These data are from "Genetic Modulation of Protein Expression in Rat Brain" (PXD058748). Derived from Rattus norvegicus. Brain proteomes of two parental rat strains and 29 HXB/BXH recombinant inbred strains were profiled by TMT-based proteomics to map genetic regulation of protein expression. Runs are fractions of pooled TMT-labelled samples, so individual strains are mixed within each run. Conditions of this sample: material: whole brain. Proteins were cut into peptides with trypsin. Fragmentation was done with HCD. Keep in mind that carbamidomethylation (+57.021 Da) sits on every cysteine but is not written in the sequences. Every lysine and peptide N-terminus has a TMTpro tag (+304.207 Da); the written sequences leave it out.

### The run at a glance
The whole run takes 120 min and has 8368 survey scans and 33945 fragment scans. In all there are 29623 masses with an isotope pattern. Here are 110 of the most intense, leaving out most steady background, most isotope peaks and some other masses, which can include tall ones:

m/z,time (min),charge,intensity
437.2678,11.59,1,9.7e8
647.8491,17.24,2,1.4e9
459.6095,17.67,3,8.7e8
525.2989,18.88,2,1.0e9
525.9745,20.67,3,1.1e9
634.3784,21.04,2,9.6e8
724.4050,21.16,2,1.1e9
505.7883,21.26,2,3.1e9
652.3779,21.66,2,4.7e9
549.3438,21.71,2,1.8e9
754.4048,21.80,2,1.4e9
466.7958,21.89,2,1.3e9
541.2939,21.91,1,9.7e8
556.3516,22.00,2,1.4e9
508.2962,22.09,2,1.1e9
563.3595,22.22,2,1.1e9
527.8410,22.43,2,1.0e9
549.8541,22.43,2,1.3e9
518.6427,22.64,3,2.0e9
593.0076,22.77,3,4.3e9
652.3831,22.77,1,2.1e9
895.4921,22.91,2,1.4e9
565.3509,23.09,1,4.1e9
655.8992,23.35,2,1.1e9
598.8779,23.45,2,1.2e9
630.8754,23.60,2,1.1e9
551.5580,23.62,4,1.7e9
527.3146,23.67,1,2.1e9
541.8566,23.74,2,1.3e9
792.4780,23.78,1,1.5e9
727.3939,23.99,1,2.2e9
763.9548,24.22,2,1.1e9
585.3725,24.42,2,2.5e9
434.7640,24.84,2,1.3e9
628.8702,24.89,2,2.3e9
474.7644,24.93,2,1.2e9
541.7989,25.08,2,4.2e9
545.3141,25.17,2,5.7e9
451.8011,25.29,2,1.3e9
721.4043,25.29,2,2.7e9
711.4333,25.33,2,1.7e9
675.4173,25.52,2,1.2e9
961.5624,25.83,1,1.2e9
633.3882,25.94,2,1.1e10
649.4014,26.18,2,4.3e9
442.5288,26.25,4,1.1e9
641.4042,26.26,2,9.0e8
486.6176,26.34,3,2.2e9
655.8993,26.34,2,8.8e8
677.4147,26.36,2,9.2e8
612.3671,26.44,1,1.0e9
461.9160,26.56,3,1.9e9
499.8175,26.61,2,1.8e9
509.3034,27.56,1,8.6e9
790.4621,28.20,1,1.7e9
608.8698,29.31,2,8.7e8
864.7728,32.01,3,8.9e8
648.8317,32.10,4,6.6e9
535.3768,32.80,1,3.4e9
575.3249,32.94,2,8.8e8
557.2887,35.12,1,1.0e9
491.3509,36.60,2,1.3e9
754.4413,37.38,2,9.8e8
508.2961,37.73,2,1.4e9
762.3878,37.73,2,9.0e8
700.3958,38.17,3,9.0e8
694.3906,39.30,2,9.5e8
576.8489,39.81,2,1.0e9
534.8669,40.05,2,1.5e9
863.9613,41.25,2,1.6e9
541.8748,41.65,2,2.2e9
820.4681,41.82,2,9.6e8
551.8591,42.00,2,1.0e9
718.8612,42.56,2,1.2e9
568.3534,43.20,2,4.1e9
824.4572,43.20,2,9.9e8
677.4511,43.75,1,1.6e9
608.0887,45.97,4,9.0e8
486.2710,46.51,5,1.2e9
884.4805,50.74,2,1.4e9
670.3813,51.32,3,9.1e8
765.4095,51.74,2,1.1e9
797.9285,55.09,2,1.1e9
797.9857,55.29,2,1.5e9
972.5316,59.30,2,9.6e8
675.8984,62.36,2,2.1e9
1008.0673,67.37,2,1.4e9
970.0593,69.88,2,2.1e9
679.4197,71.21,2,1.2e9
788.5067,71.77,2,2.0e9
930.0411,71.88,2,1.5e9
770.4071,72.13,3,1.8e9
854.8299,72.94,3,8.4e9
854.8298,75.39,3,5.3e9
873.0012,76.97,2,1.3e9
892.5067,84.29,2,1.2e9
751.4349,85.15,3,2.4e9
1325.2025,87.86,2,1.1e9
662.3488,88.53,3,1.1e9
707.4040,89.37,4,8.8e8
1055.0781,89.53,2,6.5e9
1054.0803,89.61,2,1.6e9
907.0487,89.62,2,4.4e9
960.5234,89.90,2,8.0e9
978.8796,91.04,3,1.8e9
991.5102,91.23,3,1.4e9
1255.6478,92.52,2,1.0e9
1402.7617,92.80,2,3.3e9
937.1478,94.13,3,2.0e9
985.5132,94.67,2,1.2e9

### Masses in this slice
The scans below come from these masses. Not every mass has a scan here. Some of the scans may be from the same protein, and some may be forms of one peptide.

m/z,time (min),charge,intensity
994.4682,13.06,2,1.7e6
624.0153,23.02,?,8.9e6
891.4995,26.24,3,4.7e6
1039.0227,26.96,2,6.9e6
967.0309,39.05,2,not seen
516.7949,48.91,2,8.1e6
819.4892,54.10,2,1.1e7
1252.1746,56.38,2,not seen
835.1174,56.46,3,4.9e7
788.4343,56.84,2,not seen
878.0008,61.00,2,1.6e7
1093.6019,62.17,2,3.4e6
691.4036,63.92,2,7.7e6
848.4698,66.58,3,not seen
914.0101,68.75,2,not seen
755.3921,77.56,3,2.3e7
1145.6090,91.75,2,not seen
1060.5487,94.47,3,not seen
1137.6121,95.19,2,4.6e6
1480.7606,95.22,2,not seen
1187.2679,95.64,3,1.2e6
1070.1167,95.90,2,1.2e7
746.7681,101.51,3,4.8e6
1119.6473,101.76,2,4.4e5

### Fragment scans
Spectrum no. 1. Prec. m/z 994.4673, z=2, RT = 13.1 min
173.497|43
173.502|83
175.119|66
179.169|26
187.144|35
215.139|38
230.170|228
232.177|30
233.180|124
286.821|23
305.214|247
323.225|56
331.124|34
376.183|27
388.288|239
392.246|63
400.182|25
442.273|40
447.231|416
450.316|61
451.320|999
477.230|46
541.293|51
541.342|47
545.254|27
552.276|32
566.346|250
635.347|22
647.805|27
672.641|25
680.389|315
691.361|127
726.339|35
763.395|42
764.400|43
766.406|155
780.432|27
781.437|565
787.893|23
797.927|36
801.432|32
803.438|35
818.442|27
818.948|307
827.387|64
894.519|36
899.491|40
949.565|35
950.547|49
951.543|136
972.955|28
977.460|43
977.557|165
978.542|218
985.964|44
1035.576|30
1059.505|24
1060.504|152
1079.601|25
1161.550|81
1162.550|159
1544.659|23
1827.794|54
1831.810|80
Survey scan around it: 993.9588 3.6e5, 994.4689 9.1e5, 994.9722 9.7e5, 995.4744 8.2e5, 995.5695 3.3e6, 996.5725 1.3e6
Fragment ions: y1 +R at 175.119, y4 +SGQ at 447.231, y10 at 977.460, y12 +PS at 1161.550, b1 +S at 392.246, b2 +C at 552.276, b4 +SS at 726.339, b5 +T at 827.387, precursor-NH3^2 at 985.964, cleaved tag at 305.214
Best match: SCSSTPSSGATVDSGQR, 0.90

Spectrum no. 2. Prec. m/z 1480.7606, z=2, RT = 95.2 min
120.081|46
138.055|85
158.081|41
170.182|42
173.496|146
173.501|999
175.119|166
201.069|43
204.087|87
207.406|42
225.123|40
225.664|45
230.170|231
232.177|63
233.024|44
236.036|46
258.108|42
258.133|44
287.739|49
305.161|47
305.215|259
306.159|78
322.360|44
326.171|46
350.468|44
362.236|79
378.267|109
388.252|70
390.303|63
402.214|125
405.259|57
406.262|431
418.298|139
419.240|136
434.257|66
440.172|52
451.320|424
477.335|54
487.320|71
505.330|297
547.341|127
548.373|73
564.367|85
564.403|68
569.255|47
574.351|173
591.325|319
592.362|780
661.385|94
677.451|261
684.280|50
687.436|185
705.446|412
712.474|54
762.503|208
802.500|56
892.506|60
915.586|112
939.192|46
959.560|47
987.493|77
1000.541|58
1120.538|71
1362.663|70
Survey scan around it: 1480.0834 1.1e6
Fragment ions: y1 +R at 175.119, y3 +PF at 419.240, y5 +AT at 591.325, y11 at 1120.538, y13 +LE at 1362.663, b1 +T at 406.262, b2 +V at 505.330, b3 +S at 592.362, b4 +L at 705.446, b5 +P at 802.500, b6 +L at 915.586, y2-NH3 at 305.161, y3-NH3 at 402.214, b2-H2O at 487.320, b3-H2O at 574.351, b4-H2O at 687.436, a1 at 378.267, a2 at 477.335, a3 at 564.367, a4 at 677.451, internal LPD at 326.171, internal PDLGAD at 569.255, immonium F at 120.081, cleaved tag at 305.215
Best match: TVSLPLPDLGADDLEGNVGSDATPFR, 0.90

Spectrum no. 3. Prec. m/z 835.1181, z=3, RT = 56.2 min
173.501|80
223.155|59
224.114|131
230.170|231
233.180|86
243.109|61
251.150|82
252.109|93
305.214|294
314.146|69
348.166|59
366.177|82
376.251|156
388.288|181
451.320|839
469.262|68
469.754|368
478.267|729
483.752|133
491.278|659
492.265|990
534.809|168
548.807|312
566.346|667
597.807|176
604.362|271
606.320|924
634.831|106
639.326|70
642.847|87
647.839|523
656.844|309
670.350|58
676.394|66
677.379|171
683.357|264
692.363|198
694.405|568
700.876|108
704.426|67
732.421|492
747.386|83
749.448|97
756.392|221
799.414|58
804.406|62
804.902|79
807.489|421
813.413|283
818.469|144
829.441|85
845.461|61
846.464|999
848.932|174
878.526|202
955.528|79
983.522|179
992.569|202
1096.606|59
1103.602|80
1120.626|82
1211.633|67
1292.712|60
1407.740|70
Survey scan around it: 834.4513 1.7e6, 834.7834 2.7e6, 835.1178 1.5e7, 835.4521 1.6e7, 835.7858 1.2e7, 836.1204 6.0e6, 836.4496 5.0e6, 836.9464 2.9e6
Fragment ions: y1 +K at 451.320, y2 +D at 566.346, y3 +Q at 694.405, y4 +L at 807.489, y5 +A at 878.526, y6 +N at 992.569, y7 +Q at 1120.626, y9 +TA at 1292.712, y10 +D at 1407.740, y12^2 +HL at 829.441, b1 +A at 376.251, b2 +D at 491.278, b3 +L at 604.362, b4 +Q at 732.421, b5 +N at 846.464, b6 +H at 983.522, b6^2 at 492.265, b7 +L at 1096.606, b7^2 at 548.807, b8 +D at 1211.633, b8^2 at 606.320, b9^2 +T at 656.844, b10^2 +A at 692.363, b11^2 +Q at 756.392, b12^2 +N at 813.413, b13^2 +A at 848.932, y3-H2O at 676.394, y3-NH3 at 677.379, y7-NH3 at 1103.602, b6-NH3^2 at 483.752, b8-NH3^2 at 597.807, b9-H2O^2 at 647.839, b10-H2O^2 at 683.357, b11-H2O^2 at 747.386, b12-H2O^2 at 804.406, b12-NH3^2 at 804.902, a4 at 704.426, a5 at 818.469, a6 at 955.528, internal HL-CO at 223.155, internal NH-CO at 224.114, internal QN at 243.109, internal HL at 251.150, internal NH at 252.109, internal AQN at 314.146, internal HLD at 366.177, cleaved tag at 305.214
Best match: ADLQNHLDTAQNALQDK, 0.99

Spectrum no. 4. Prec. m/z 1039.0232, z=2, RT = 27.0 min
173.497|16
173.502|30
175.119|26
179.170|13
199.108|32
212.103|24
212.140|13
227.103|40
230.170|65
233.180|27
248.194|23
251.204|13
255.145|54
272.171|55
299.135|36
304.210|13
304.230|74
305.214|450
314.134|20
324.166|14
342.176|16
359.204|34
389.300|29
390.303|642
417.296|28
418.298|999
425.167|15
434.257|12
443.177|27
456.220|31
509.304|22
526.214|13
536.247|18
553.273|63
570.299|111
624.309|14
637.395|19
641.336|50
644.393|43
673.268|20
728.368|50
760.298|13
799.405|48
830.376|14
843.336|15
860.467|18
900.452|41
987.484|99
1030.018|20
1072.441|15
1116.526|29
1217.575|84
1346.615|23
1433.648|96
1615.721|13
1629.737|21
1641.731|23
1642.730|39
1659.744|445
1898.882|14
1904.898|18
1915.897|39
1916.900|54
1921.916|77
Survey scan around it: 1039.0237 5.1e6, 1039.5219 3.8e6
Fragment ions: y1 +R at 175.119, y2 +P at 272.171, y3 +S at 359.204, y5 +PN at 570.299, y6 +A at 641.336, y7 +S at 728.368, y8 +A at 799.405, y9 +T at 900.452, y10 +S at 987.484, y11 +E at 1116.526, y12 +T at 1217.575, y13 +E at 1346.615, y14 +S at 1433.648, y16 +PE at 1659.744, y16^2 at 830.376, b1 +I at 418.298, b3 +PE at 644.393, b5 +SE at 860.467, y2-NH3 at 255.145, y3-NH3 at 342.176, y4-NH3 at 456.220, y5-NH3 at 553.273, y6-NH3 at 624.309, y16-H2O at 1641.731, y16-NH3 at 1642.730, a1 at 390.303, precursor-H2O^2 at 1030.018, internal PE-CO at 199.108, internal PN at 212.103, internal PE at 227.103, internal PNS at 299.135, internal PES at 314.134, internal PESE at 443.177, internal PESETE at 673.268, cleaved tag at 305.214
Best match: IPESETESTASAPNSPR, 0.99

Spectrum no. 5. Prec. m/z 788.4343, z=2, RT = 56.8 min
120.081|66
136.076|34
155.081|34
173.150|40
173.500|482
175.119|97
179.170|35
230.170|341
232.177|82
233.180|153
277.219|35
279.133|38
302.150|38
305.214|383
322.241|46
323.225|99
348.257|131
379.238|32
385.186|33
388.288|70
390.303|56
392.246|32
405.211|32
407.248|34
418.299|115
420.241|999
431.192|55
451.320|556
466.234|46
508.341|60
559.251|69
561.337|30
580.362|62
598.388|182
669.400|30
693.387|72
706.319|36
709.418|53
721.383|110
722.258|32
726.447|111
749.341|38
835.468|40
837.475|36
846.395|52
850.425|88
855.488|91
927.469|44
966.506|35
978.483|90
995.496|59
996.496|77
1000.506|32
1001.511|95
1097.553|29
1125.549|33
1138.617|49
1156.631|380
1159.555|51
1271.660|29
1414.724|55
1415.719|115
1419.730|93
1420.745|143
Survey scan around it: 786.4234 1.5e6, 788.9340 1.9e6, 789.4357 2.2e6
Fragment ions: y1 +K at 451.320, y2 +F at 598.388, y3 +Q at 726.447, y4 +E at 855.488, y7 +PGF at 1156.631, b1 +D at 420.241, b4 +PGF at 721.383, b5 +E at 850.425, b6 +Q at 978.483, b7 +F at 1125.549, y3-NH3 at 709.418, y4-H2O at 837.475, y7-H2O at 1138.617, a1 at 392.246, a4 at 693.387, a7 at 1097.553, internal PG at 155.081, internal PGF at 302.150, internal PGFE at 431.192, internal PGFEQ at 559.251, internal PGFEQF at 706.319, immonium F at 120.081, cleaved tag at 305.214
Best match: DPGFEQFK, 0.98

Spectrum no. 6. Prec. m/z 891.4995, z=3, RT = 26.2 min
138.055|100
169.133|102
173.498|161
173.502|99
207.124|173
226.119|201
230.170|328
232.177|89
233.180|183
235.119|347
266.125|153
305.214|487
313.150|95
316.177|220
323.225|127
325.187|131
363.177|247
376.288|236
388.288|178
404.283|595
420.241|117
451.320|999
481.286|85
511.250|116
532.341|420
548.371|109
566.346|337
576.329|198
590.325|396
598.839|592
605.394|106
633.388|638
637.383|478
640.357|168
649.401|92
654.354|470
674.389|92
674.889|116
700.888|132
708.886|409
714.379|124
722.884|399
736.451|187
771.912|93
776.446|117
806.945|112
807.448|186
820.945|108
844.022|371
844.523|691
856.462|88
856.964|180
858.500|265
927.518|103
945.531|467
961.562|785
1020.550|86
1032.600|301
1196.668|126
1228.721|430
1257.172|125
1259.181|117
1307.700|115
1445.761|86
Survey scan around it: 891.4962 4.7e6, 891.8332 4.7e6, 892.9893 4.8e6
Fragment ions: y1 +K at 451.320, y2 +D at 566.346, y3 +A at 637.383, y4 +V at 736.451, y7 +PGA at 961.562, y7^2 at 481.286, y8 +A at 1032.600, y10 +PV at 1228.721, y17^2 at 1020.550, b1 +V at 404.283, b2 +Q at 532.341, b3 +T at 633.388, b5 +PQ at 858.500, b6 +S at 945.531, b8^2 +PH at 590.325, b9 +Q at 1307.700, b9^2 at 654.354, b10^2 +H at 722.884, b12^2 +PV at 820.945, b13^2 +A at 856.462, y11-H2O^2 at 674.389, y13-H2O^2 at 806.945, b6-H2O at 927.518, a1 at 376.288, a3 at 605.394, internal PH-CO at 207.124, internal PQ at 226.119, internal PH at 235.119, internal HQ at 266.125, internal PQS at 313.150, internal VAPG at 325.187, internal PHQ at 363.177, internal PGAVAD at 511.250, cleaved tag at 305.214, y11-H2O^2 isotope at 674.889, y13-H2O^2 isotope at 807.448, b13^2 isotope at 856.964
Best match: VQTPQSPHQHPVAPGAVADK, 0.99

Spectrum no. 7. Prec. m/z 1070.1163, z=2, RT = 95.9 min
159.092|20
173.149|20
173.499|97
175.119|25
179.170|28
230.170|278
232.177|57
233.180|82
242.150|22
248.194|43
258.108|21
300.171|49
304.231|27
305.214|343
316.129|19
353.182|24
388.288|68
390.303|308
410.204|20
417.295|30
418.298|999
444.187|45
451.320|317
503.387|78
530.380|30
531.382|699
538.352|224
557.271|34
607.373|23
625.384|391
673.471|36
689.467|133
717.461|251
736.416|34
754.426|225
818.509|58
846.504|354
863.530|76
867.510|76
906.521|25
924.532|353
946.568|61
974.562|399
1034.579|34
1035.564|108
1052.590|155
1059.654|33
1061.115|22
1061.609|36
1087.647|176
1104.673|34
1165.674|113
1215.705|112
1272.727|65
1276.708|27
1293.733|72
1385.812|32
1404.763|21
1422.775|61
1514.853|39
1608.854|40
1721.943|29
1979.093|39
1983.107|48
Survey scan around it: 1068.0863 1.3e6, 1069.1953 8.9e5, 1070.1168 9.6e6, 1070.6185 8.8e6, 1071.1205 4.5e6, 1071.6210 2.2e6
Fragment ions: y1 +K at 451.320, y2 +S at 538.352, y3 +S at 625.384, y4 +E at 754.426, y5 +L at 867.510, y6 +G at 924.532, y7 +Q at 1052.590, y8 +L at 1165.674, y9 +Q at 1293.733, y10 +E at 1422.775, y11 +W at 1608.854, y12 +L at 1721.943, b1 +L at 418.298, b2 +L at 531.382, b3 +W at 717.461, b4 +E at 846.504, b5 +Q at 974.562, b6 +L at 1087.647, b7 +Q at 1215.705, b8 +G at 1272.727, b9 +L at 1385.812, b10 +E at 1514.853, y3-H2O at 607.373, y4-H2O at 736.416, y6-H2O at 906.521, y7-H2O at 1034.579, y7-NH3 at 1035.564, y9-NH3 at 1276.708, y10-H2O at 1404.763, a1 at 390.303, a2 at 503.387, a3 at 689.467, a4 at 818.509, a5 at 946.568, a6 at 1059.654, precursor-H2O^2 at 1061.115, precursor-NH3^2 at 1061.609, internal QL at 242.150, internal EQ at 258.108, internal LW at 300.171, internal WE at 316.129, internal WEQ at 444.187, internal LWEQ at 557.271, immonium W at 159.092, cleaved tag at 305.214
Best match: LLWEQLQGLESSK, 0.99

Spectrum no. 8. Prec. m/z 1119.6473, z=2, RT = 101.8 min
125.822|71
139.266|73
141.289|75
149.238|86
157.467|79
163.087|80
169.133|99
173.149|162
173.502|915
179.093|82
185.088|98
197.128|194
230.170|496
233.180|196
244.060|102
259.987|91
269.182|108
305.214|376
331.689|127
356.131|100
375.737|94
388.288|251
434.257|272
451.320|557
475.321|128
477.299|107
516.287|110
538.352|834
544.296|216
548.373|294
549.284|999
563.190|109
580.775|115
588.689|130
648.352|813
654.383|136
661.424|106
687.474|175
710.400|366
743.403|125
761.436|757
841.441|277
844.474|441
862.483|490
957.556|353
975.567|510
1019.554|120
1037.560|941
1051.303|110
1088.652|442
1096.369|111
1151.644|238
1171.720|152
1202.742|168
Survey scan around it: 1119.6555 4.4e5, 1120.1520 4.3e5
Fragment ions: y1 +K at 451.320, y2 +S at 538.352, y4 +GD at 710.400, y5 +M at 841.441, y7 +PV at 1037.560, b1 +E at 434.257, b2 +D at 549.284, b3 +V at 648.352, b4 +L at 761.436, b5 +T at 862.483, b6 +L at 975.567, b7 +L at 1088.652, y7-H2O at 1019.554, b5-H2O at 844.474, b6-H2O at 957.556, internal PV-CO at 169.133, internal PV at 197.128, cleaved tag at 305.214
Best match: EDVLTLLLPVMGDSK, 0.99

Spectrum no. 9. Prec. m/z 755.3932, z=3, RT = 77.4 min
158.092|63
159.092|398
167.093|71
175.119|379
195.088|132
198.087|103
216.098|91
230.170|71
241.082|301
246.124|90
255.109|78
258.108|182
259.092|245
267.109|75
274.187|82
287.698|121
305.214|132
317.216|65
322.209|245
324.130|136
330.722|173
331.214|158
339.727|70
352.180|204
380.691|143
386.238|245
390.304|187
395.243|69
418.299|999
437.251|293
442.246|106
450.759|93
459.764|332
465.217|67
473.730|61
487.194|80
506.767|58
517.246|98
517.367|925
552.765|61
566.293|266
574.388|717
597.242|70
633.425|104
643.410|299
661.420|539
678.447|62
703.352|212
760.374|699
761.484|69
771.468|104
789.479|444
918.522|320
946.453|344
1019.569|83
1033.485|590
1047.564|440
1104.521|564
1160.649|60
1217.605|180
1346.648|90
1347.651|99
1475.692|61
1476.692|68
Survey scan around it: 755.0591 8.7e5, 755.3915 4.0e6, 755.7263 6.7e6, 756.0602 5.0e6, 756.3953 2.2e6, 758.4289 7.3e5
Fragment ions: y1 +R at 175.119, y2 +V at 274.187, y3 +Y at 437.251, y4 +E at 566.293, y5 +H at 703.352, y5^2 at 352.180, y6 +G at 760.374, y6^2 at 380.691, y7 +W at 946.453, y7^2 at 473.730, y8 +S at 1033.485, y8^2 at 517.246, y9 +A at 1104.521, y9^2 at 552.765, y10 +L at 1217.605, y11 +E at 1346.648, y12 +E at 1475.692, b1 +L at 418.299, b2 +V at 517.367, b3 +G at 574.388, b4 +S at 661.420, b5 +Q at 789.479, b6 +E at 918.522, b7 +E at 1047.564, b8 +L at 1160.649, y1-NH3 at 158.092, y7-NH3^2 at 465.217, b4-H2O at 643.410, b5-H2O at 771.468, a1 at 390.304, a4 at 633.425, a5 at 761.484, a7 at 1019.569, internal GH-CO at 167.093, internal GH at 195.088, internal SQ-H2O at 198.087, internal SQ at 216.098, internal EE-H2O at 241.082, internal QE at 258.108, internal EE at 259.092, internal HE at 267.109, internal GHE at 324.130, internal GHEY at 487.194, immonium W at 159.092, cleaved tag at 305.214, y11 isotope at 1347.651, y12 isotope at 1476.692
Best match: LVGSQEELASWGHEYVR, 0.99

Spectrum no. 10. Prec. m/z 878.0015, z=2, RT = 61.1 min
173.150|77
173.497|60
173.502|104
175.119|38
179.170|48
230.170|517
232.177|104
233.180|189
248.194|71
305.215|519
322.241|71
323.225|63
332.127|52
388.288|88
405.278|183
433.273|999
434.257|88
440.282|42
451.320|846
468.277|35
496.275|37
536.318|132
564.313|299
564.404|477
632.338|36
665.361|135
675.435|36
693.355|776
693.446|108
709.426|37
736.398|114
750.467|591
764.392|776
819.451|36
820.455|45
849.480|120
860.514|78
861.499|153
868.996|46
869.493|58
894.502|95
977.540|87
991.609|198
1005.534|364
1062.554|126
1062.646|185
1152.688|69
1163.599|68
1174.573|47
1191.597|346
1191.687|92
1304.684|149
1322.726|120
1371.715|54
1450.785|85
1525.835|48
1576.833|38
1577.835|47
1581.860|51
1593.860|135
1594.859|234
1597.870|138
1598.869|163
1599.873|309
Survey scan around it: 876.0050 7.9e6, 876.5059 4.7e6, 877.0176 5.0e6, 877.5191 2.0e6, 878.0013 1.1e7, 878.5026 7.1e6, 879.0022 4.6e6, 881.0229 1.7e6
Fragment ions: y1 +K at 451.320, y2 +L at 564.404, y3 +E at 693.446, y4 +G at 750.467, y6 +LQ at 991.609, y7 +A at 1062.646, y8 +E at 1191.687, y9 +M at 1322.726, b1 +Q at 433.273, b2 +M at 564.313, b3 +E at 693.355, b4 +A at 764.392, b6 +LQ at 1005.534, b7 +G at 1062.554, b8 +E at 1191.597, b9 +L at 1304.684, y3-H2O at 675.435, y5-H2O at 860.514, y5-NH3 at 861.499, b8-NH3 at 1174.573, a1 at 405.278, a2 at 536.318, a3 at 665.361, a4 at 736.398, a6 at 977.540, a8 at 1163.599, precursor-H2O^2 at 868.996, precursor-NH3^2 at 869.493, internal MEA at 332.127, cleaved tag at 305.215
Best match: QMEALQGELK, 0.99

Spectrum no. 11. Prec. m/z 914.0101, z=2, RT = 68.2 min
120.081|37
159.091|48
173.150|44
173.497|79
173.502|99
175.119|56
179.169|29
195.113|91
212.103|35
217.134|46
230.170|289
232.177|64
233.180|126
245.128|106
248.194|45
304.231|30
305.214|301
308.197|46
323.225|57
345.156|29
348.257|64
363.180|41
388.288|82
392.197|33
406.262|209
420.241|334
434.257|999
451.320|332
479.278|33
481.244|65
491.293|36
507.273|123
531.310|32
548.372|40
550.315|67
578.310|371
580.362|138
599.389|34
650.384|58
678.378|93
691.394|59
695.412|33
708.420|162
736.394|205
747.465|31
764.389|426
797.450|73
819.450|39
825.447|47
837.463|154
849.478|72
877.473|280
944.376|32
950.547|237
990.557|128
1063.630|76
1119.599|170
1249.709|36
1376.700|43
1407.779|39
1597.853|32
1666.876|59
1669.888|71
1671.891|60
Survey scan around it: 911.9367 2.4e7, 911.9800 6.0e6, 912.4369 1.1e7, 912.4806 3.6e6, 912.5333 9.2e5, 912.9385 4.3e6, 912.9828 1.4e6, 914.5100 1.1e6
Fragment ions: y1 +K at 451.320, y2 +E at 580.362, y3 +Q at 708.420, y4 +E at 837.463, y5 +L at 950.547, y6 +I at 1063.630, y7 +W at 1249.709, y9 +SA at 1407.779, b1 +D at 420.241, b2 +S at 507.273, b3 +A at 578.310, b4 +W at 764.389, b5 +I at 877.473, b6 +L at 990.557, b7 +E at 1119.599, b9 +QE at 1376.700, y3-NH3 at 691.394, y4-H2O at 819.450, a2 at 479.278, a3 at 550.315, a4 at 736.394, a5 at 849.478, internal SAW at 345.156, immonium W at 159.091, cleaved tag at 305.214
Best match: DSAWILEQEK, 0.99

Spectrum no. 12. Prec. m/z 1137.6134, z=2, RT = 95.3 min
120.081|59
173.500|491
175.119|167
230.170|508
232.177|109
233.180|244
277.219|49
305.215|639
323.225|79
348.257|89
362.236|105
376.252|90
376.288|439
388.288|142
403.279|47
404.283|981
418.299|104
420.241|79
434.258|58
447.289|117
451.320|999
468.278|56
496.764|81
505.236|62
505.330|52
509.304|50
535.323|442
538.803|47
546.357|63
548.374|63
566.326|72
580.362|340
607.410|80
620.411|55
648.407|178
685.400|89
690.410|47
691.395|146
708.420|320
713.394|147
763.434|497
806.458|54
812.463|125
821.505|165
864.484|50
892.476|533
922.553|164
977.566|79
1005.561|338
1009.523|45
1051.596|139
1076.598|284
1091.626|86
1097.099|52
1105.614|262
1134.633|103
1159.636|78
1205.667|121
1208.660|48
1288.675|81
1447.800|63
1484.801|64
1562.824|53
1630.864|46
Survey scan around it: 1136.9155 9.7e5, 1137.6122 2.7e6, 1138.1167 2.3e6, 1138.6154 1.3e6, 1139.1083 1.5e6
Fragment ions: y1 +K at 451.320, y2 +E at 580.362, y3 +Q at 708.420, y4 +L at 821.505, y5 +T at 922.553, y6 +E at 1051.596, b1 +V at 404.283, b2 +M at 535.323, b3 +L at 648.407, b4 +D at 763.434, b5 +E at 892.476, b6 +L at 1005.561, b7 +A at 1076.598, y3-H2O at 690.410, y3-NH3 at 691.395, y7-CH4SO at 1134.633, y8-CH4SO at 1205.667, y10-CH4SO at 1447.800, y11-CH4SO at 1562.824, b8-CH4SO at 1159.636, b9-CH4SO at 1288.675, b12-CH4SO at 1630.864, a1 at 376.288, a3 at 620.411, a5 at 864.484, a6 at 977.566, precursor-CH4SO^2 at 1105.614, cleaved tag at 305.215
Best match: VMLDELAM(ox)ETLQEK, 0.99

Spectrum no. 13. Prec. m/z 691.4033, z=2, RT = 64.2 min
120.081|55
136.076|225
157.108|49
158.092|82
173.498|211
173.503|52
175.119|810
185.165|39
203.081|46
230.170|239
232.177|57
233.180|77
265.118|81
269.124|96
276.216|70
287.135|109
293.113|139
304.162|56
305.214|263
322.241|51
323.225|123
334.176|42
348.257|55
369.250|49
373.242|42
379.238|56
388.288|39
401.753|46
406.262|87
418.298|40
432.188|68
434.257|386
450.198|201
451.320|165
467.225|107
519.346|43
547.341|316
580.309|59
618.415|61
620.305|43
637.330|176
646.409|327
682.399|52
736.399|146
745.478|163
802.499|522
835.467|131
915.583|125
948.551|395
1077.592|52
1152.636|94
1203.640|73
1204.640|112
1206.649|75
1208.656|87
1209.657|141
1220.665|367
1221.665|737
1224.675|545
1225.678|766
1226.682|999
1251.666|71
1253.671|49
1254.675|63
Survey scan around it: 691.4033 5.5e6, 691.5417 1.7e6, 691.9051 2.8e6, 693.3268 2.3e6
Fragment ions: y1 +R at 175.119, y2 +E at 304.162, y3 +Y at 467.225, y4 +I at 580.309, y5 +G at 637.330, y6 +V at 736.399, y7 +V at 835.467, y8 +L at 948.551, b1 +E at 434.257, b2 +L at 547.341, b3 +V at 646.409, b4 +V at 745.478, b5 +G at 802.499, b6 +I at 915.583, y1-H2O at 157.108, y1-NH3 at 158.092, y2-NH3 at 287.135, y3-NH3 at 450.198, y5-NH3 at 620.305, a1 at 406.262, a2 at 519.346, a3 at 618.415, precursor-H2O^2 at 682.399, internal YE-CO at 265.118, internal YE at 293.113, internal GIY at 334.176, internal LVVG at 369.250, immonium Y at 136.076, cleaved tag at 305.214
Best match: ELVVGIYER, 0.99

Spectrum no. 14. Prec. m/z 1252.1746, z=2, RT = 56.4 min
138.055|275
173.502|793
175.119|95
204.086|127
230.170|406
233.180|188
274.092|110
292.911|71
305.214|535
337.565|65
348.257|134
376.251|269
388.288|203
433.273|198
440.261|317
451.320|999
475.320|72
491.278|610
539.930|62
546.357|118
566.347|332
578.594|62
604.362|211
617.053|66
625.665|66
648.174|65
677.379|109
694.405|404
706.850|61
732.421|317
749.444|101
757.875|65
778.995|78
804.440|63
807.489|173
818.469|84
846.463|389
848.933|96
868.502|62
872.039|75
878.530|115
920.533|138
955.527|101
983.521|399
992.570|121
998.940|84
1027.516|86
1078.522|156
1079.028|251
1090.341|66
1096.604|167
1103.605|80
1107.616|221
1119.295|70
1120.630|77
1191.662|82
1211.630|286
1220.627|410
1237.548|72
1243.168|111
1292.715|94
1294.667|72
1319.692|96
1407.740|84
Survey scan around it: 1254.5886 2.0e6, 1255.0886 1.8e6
The same neutral mass as scan 3, in a different charge state and at about the same time. Recurring here: scan 3's y2, y3, y4, y5, y6, y7, y9 and y10.
Fragment ions: y1 +K at 451.320, y2 +D at 566.347, y3 +Q at 694.405, y4 +L at 807.489, y5 +A at 878.530, y6 +N at 992.570, y7 +Q at 1120.630, y8 +A at 1191.662, y9 +T at 1292.715, y10 +D at 1407.740, b1 +A at 376.251, b2 +D at 491.278, b3 +L at 604.362, b4 +Q at 732.421, b5 +N at 846.463, b6 +H at 983.521, b7 +L at 1096.604, b8 +D at 1211.630, b13^2 at 848.933, y3-NH3 at 677.379, y7-NH3 at 1103.605, b9-H2O at 1294.667, a1 at 348.257, a5 at 818.469, a6 at 955.527, precursor-H2O^2 at 1243.168, cleaved tag at 305.214
Best match: ADLQNHLDTAQNALQDK, 0.99

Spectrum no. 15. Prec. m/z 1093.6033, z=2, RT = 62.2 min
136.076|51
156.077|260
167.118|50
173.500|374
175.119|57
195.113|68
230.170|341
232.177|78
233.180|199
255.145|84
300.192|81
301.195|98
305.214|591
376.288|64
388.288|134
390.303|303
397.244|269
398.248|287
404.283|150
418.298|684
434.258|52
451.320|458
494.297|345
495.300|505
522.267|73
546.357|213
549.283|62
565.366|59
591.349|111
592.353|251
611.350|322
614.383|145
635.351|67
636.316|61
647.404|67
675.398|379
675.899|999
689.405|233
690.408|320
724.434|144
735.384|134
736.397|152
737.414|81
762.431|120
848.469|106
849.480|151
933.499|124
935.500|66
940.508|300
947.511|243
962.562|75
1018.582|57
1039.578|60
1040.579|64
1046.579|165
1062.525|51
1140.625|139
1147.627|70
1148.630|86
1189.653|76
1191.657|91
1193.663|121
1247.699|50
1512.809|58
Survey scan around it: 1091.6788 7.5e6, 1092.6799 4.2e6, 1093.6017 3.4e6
Fragment ions: y1 +K at 451.320, y2 +C at 611.350, y3 +L at 724.434, y5 +SE at 940.508, y6 +V at 1039.578, y7 +T at 1140.625, b1 +L at 418.298, b2 +Q at 546.357, b3 +E at 675.398, b4 +S at 762.431, b6 +GQ at 947.511, b7 +V at 1046.579, b8 +T at 1147.627, a1 at 390.303, a3 at 647.404, a7 at 1018.582, internal VTV at 300.192, cleaved tag at 305.214, y6 isotope at 1040.579, b8 isotope at 1148.630
Best match: LQESGQVTVSELCK, 0.99

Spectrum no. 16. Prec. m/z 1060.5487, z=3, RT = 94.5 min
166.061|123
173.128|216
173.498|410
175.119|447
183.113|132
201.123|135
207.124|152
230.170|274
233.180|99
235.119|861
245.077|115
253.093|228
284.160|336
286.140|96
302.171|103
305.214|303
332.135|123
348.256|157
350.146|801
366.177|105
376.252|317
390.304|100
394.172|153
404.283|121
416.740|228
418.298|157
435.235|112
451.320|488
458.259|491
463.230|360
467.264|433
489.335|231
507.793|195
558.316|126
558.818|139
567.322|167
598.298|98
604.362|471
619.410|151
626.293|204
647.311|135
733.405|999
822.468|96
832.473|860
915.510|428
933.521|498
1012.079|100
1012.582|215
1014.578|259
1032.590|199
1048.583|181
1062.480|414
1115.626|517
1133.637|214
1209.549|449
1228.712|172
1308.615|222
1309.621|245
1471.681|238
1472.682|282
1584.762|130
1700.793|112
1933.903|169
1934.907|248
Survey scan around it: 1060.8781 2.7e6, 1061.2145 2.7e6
Fragment ions: y1 +R at 175.119, y6 at 647.311, y10 at 1062.480, y11 +F at 1209.549, y12 +V at 1308.615, y13 +Y at 1471.681, y14 +I at 1584.762, y17 +PHD at 1933.903, b1 +A at 376.252, b2 +L at 489.335, b3 +D at 604.362, b4 +E at 733.405, b5 +V at 832.473, b6 +T at 933.521, b7 +V at 1032.590, b8 +T at 1133.637, b6-H2O at 915.510, b7-H2O at 1014.578, b8-H2O at 1115.626, b9-H2O at 1228.712, a1 at 348.256, internal VT-CO at 173.128, internal VT-H2O at 183.113, internal VT at 201.123, internal PH-CO at 207.124, internal PH at 235.119, internal DE at 245.077, internal HD at 253.093, internal TVT-H2O at 284.160, internal TVT at 302.171, internal PHD at 350.146, internal HDI at 366.177, internal IPHD at 463.230, internal PHDIY at 626.293, cleaved tag at 305.214, y12 isotope at 1309.621, y13 isotope at 1472.682, y17 isotope at 1934.907
Best match: ALDEVTVTIPHDIYVFGTQENSVGDR, 0.99

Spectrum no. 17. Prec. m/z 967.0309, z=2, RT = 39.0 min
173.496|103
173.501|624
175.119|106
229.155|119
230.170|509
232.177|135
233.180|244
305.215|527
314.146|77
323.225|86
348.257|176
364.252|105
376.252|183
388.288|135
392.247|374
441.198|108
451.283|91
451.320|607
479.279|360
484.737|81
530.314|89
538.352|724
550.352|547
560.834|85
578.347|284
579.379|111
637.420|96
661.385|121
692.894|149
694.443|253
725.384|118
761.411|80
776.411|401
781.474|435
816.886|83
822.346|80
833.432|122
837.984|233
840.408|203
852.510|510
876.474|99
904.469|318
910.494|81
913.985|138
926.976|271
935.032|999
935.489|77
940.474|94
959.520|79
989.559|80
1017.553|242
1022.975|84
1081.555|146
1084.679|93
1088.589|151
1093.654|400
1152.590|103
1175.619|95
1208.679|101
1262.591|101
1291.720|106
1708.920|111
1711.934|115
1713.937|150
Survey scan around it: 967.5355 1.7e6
Fragment ions: y1 +K at 451.320, y2 +S at 538.352, y3 +V at 637.420, y4 +G at 694.443, y5 +S at 781.474, y6 +A at 852.510, y9 +GAI at 1093.654, y10 +D at 1208.679, b1 +S at 392.247, b2 +S at 479.279, b3 +V at 578.347, b4 +M(ox) at 725.384, b5 +D at 840.408, b8 +GAI at 1081.555, b9 +A at 1152.590, y11-CH4SO at 1291.720, b4-CH4SO at 661.385, b5-CH4SO at 776.411, b6-CH4SO at 833.432, b7-CH4SO at 904.469, b8-CH4SO at 1017.553, b9-CH4SO at 1088.589, b10-CH4SO at 1175.619, a1 at 364.252, a2 at 451.283, a3 at 550.352, precursor-CH4SO^2 at 935.032, cleaved tag at 305.215
Best match: SSVM(ox)DGAIASGVSK, 0.99

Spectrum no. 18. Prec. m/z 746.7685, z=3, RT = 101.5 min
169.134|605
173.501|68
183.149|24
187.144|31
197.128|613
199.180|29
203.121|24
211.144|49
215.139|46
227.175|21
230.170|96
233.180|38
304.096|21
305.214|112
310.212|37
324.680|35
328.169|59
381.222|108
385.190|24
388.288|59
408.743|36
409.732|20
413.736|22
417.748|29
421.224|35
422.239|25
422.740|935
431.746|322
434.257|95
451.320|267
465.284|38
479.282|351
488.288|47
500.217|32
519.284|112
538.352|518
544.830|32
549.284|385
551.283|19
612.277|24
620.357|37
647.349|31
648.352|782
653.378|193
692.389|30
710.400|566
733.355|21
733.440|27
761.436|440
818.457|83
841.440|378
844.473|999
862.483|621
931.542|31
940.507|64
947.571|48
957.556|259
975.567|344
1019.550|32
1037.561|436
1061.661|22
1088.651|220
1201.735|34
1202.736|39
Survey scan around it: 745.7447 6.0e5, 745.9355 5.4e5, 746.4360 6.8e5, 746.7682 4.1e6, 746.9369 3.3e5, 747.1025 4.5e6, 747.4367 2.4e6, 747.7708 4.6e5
The same neutral mass as scan 8, in a different charge state and at about the same time. The peaks in common include scan 8's b5, b6, b7, y1, y2, y4, y5 and y7.
Fragment ions: y1 +K at 451.320, y2 +S at 538.352, y3 +D at 653.378, y4 +G at 710.400, y5 +M at 841.440, y5^2 at 421.224, y6 +V at 940.507, y7 +P at 1037.561, y7^2 at 519.284, b1 +E at 434.257, b2 +D at 549.284, b3 +V at 648.352, b4 +L at 761.436, b5 +T at 862.483, b6 +L at 975.567, b7 +L at 1088.651, b8 +L at 1201.735, y4-H2O at 692.389, y7-H2O at 1019.550, b5-H2O at 844.473, b6-H2O at 957.556, a3 at 620.357, a4 at 733.440, a6 at 947.571, internal PV-CO at 169.134, internal LP-CO at 183.149, internal LT-CO at 187.144, internal PV at 197.128, internal LL-CO at 199.180, internal LP at 211.144, internal LT at 215.139, internal LL at 227.175, internal MGD at 304.096, internal LPV at 310.212, internal PVM at 328.169, internal PVMG at 385.190, internal PVMGD at 500.217, cleaved tag at 305.214, b8 isotope at 1202.736
Best match: EDVLTLLLPVMGDSK, 0.99

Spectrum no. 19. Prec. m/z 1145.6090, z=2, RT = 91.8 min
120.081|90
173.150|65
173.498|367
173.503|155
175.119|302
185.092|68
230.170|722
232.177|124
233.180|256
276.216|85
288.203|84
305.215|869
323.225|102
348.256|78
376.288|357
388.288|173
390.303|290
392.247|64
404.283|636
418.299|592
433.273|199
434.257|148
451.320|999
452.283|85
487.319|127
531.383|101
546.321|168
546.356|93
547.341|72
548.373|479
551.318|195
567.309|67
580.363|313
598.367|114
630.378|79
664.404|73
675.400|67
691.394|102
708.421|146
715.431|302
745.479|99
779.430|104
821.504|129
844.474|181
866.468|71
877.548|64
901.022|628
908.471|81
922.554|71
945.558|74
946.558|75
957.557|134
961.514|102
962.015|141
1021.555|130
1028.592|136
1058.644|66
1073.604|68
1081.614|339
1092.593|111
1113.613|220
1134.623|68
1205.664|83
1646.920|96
Against scan 12, this peptide measures about 15.99 Da heavier. Recurring here: scan 12's b1, y1, y2, y3, y4 and y5. Moved by the same mass: that scan's b2 to 551.318, b3 to 664.404, b4 to 779.430, b5 to 908.471, b6 to 1021.555.
Fragment ions: y1 +K at 451.320, y2 +E at 580.363, y3 +Q at 708.421, y4 +L at 821.504, y5 +T at 922.554, b1 +V at 404.283, b2 +M(ox) at 551.318, b3 +L at 664.404, b4 +D at 779.430, b5 +E at 908.471, b6 +L at 1021.555, b7 +A at 1092.593, y3-NH3 at 691.394, y8-CH4SO at 1205.664, b2-CH4SO at 487.319, b4-CH4SO at 715.431, b5-CH4SO at 844.474, b6-CH4SO at 957.557, b7-CH4SO at 1028.592, a1 at 376.288, precursor-CH4SO^2 at 1113.613, cleaved tag at 305.215
Best match: VM(ox)LDELAM(ox)ETLQEK, 0.99

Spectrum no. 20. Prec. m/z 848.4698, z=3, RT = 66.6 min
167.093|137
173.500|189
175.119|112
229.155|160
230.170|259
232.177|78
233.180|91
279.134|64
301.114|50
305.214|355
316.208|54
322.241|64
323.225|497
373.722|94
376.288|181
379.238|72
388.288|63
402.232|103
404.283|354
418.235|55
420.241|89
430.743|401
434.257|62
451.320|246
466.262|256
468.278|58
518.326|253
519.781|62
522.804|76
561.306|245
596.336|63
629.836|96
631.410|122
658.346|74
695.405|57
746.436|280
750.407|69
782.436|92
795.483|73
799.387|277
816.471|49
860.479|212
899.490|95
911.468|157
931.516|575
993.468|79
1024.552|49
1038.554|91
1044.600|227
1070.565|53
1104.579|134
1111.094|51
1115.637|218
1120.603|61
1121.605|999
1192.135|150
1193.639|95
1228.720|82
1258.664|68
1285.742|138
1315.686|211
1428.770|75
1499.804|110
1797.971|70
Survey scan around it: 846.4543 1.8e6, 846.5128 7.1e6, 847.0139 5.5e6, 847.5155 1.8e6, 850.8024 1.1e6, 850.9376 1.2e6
Fragment ions: y1 +K at 451.320, y8 at 1315.686, y8^2 at 658.346, y9 +L at 1428.770, y10 +A at 1499.804, y10^2 at 750.407, b3^2 +ALR at 323.225, b8 at 1044.600, b8^2 at 522.804, b9 +A at 1115.637, b10 +L at 1228.720, b17-NH3^2 at 1038.554, cleaved tag at 305.214
Best match: ALRAEGAAALDCFEVTLK, 0.85

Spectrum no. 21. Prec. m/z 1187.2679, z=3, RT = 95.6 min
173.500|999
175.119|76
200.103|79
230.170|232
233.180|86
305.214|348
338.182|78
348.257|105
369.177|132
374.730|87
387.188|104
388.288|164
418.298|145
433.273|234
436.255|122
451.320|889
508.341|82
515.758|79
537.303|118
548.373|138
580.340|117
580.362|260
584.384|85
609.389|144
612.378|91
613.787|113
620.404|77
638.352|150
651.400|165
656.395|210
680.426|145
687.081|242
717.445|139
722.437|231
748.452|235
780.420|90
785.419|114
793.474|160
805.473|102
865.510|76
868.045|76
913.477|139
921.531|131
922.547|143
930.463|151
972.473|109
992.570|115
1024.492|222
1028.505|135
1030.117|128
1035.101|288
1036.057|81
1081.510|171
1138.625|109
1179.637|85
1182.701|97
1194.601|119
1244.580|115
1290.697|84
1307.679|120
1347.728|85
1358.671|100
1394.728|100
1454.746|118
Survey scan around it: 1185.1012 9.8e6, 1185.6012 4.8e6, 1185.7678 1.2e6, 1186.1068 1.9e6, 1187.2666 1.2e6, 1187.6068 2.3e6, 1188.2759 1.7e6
Fragment ions: y1 +K at 451.320, y2 +E at 580.362, y3 +A at 651.400, y4 +A at 722.437, y5 +A at 793.474, y7 +GA at 921.531, y8 +A at 992.570, b1 +M at 436.255, b2 +T at 537.303, b3 +T at 638.352, b4 +F at 785.419, b5 +Q at 913.477, b6 +D at 1028.505, b8 +SE at 1244.580, internal AGA at 200.103, internal PAEA at 369.177, internal ELSG at 387.188, cleaved tag at 305.214
Best match: MTTFQDSELSGELQAALSGPAEAGAAAAEK, 0.90

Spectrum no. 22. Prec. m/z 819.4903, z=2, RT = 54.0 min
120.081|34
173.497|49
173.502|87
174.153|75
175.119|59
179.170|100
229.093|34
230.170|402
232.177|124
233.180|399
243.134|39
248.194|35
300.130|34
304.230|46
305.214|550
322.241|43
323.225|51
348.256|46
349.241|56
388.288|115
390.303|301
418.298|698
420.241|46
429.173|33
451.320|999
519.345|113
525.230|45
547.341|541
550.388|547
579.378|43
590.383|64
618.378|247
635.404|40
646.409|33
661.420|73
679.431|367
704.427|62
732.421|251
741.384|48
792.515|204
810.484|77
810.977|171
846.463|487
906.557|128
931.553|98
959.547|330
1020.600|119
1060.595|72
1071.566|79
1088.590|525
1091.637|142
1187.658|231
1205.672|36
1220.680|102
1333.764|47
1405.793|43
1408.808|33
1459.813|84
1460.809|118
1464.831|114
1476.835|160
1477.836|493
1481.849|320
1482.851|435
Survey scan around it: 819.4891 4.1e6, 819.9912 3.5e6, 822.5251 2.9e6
Fragment ions: y1 +K at 451.320, y2 +V at 550.388, y3 +E at 679.431, y4 +L at 792.515, y5 +N at 906.557, y6 +N at 1020.600, y7 +A at 1091.637, y8 +E at 1220.680, b1 +L at 418.298, b2 +E at 547.341, b3 +A at 618.378, b4 +N at 732.421, b5 +N at 846.463, b6 +L at 959.547, b7 +E at 1088.590, b8 +V at 1187.658, y3-H2O at 661.420, b7-NH3 at 1071.566, a1 at 390.303, a2 at 519.345, a3 at 590.383, a4 at 704.427, a6 at 931.553, a7 at 1060.595, precursor-H2O^2 at 810.484, precursor-NH3^2 at 810.977, internal NN at 229.093, internal LE at 243.134, internal ANN at 300.130, internal EANN at 429.173, cleaved tag at 305.214
Best match: LEANNLEVK, 0.99

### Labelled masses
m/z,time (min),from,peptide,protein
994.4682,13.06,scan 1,SCSSTPSSGATVDSGQR,Mical3
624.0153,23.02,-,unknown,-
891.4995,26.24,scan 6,VQTPQSPHQHPVAPGAVADK,Iqsec3
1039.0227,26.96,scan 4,IPESETESTASAPNSPR,Sos1
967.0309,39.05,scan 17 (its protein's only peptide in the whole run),SSVM(ox)DGAIASGVSK,Wdr20 (rests on one peptide)
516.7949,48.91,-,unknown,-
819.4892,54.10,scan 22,LEANNLEVK,Eea1
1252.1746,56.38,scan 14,ADLQNHLDTAQNALQDK,Eea1
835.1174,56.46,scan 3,ADLQNHLDTAQNALQDK,Eea1
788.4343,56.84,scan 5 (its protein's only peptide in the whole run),DPGFEQFK,Pigg (rests on one peptide)
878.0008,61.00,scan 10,QMEALQGELK,Eea1
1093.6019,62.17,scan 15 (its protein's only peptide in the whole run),LQESGQVTVSELCK,Ufl1 (rests on one peptide)
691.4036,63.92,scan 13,ELVVGIYER,Iqsec3
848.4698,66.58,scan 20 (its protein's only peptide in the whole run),ALRAEGAAALDCFEVTLK,Spindoc (rests on one peptide)
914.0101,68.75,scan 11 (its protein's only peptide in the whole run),DSAWILEQEK,Mtpap (rests on one peptide)
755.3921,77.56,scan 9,LVGSQEELASWGHEYVR,Psmd2
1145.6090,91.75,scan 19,VM(ox)LDELAM(ox)ETLQEK,Gripap1
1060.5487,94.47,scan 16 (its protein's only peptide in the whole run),ALDEVTVTIPHDIYVFGTQENSVGDR,Inppl1 (rests on one peptide)
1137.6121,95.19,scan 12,VMLDELAM(ox)ETLQEK,Gripap1
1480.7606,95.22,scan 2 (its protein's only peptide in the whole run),TVSLPLPDLGADDLEGNVGSDATPFR,Trmt61a (rests on one peptide)
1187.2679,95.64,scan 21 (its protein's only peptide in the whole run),MTTFQDSELSGELQAALSGPAEAGAAAAEK,Caskin1 (rests on one peptide)
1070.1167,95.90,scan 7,LLWEQLQGLESSK,Gripap1
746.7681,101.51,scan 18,EDVLTLLLPVMGDSK,Psmd2
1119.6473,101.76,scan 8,EDVLTLLLPVMGDSK,Psmd2

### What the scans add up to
- Scans 3, 10, 14 and 22: 3 peptides of Early endosome antigen 1 (Eea1, A0A8I6AIN6). These scans cover residues 810-826, 882-890 and 1121-1130 of its 1558 residues.
- Scans 6 and 13: 2 peptides of IQ motif and SEC7 domain-containing protein 3 (Iqsec3, Q76M68). These scans cover residues 126-145 and 827-835 of its 1194 residues.
- Scans 7, 12 and 19: 2 peptides of GRIP1-associated protein 1 (Gripap1, Q9JHZ4). These scans cover residues 201-213 and 427-440 of its 837 residues.
- Scans 8, 9 and 18: 2 peptides of 26S proteasome non-ATPase regulatory subunit 2 (Psmd2, Q4FZT9). These scans cover residues 144-160 and 495-509 of its 908 residues.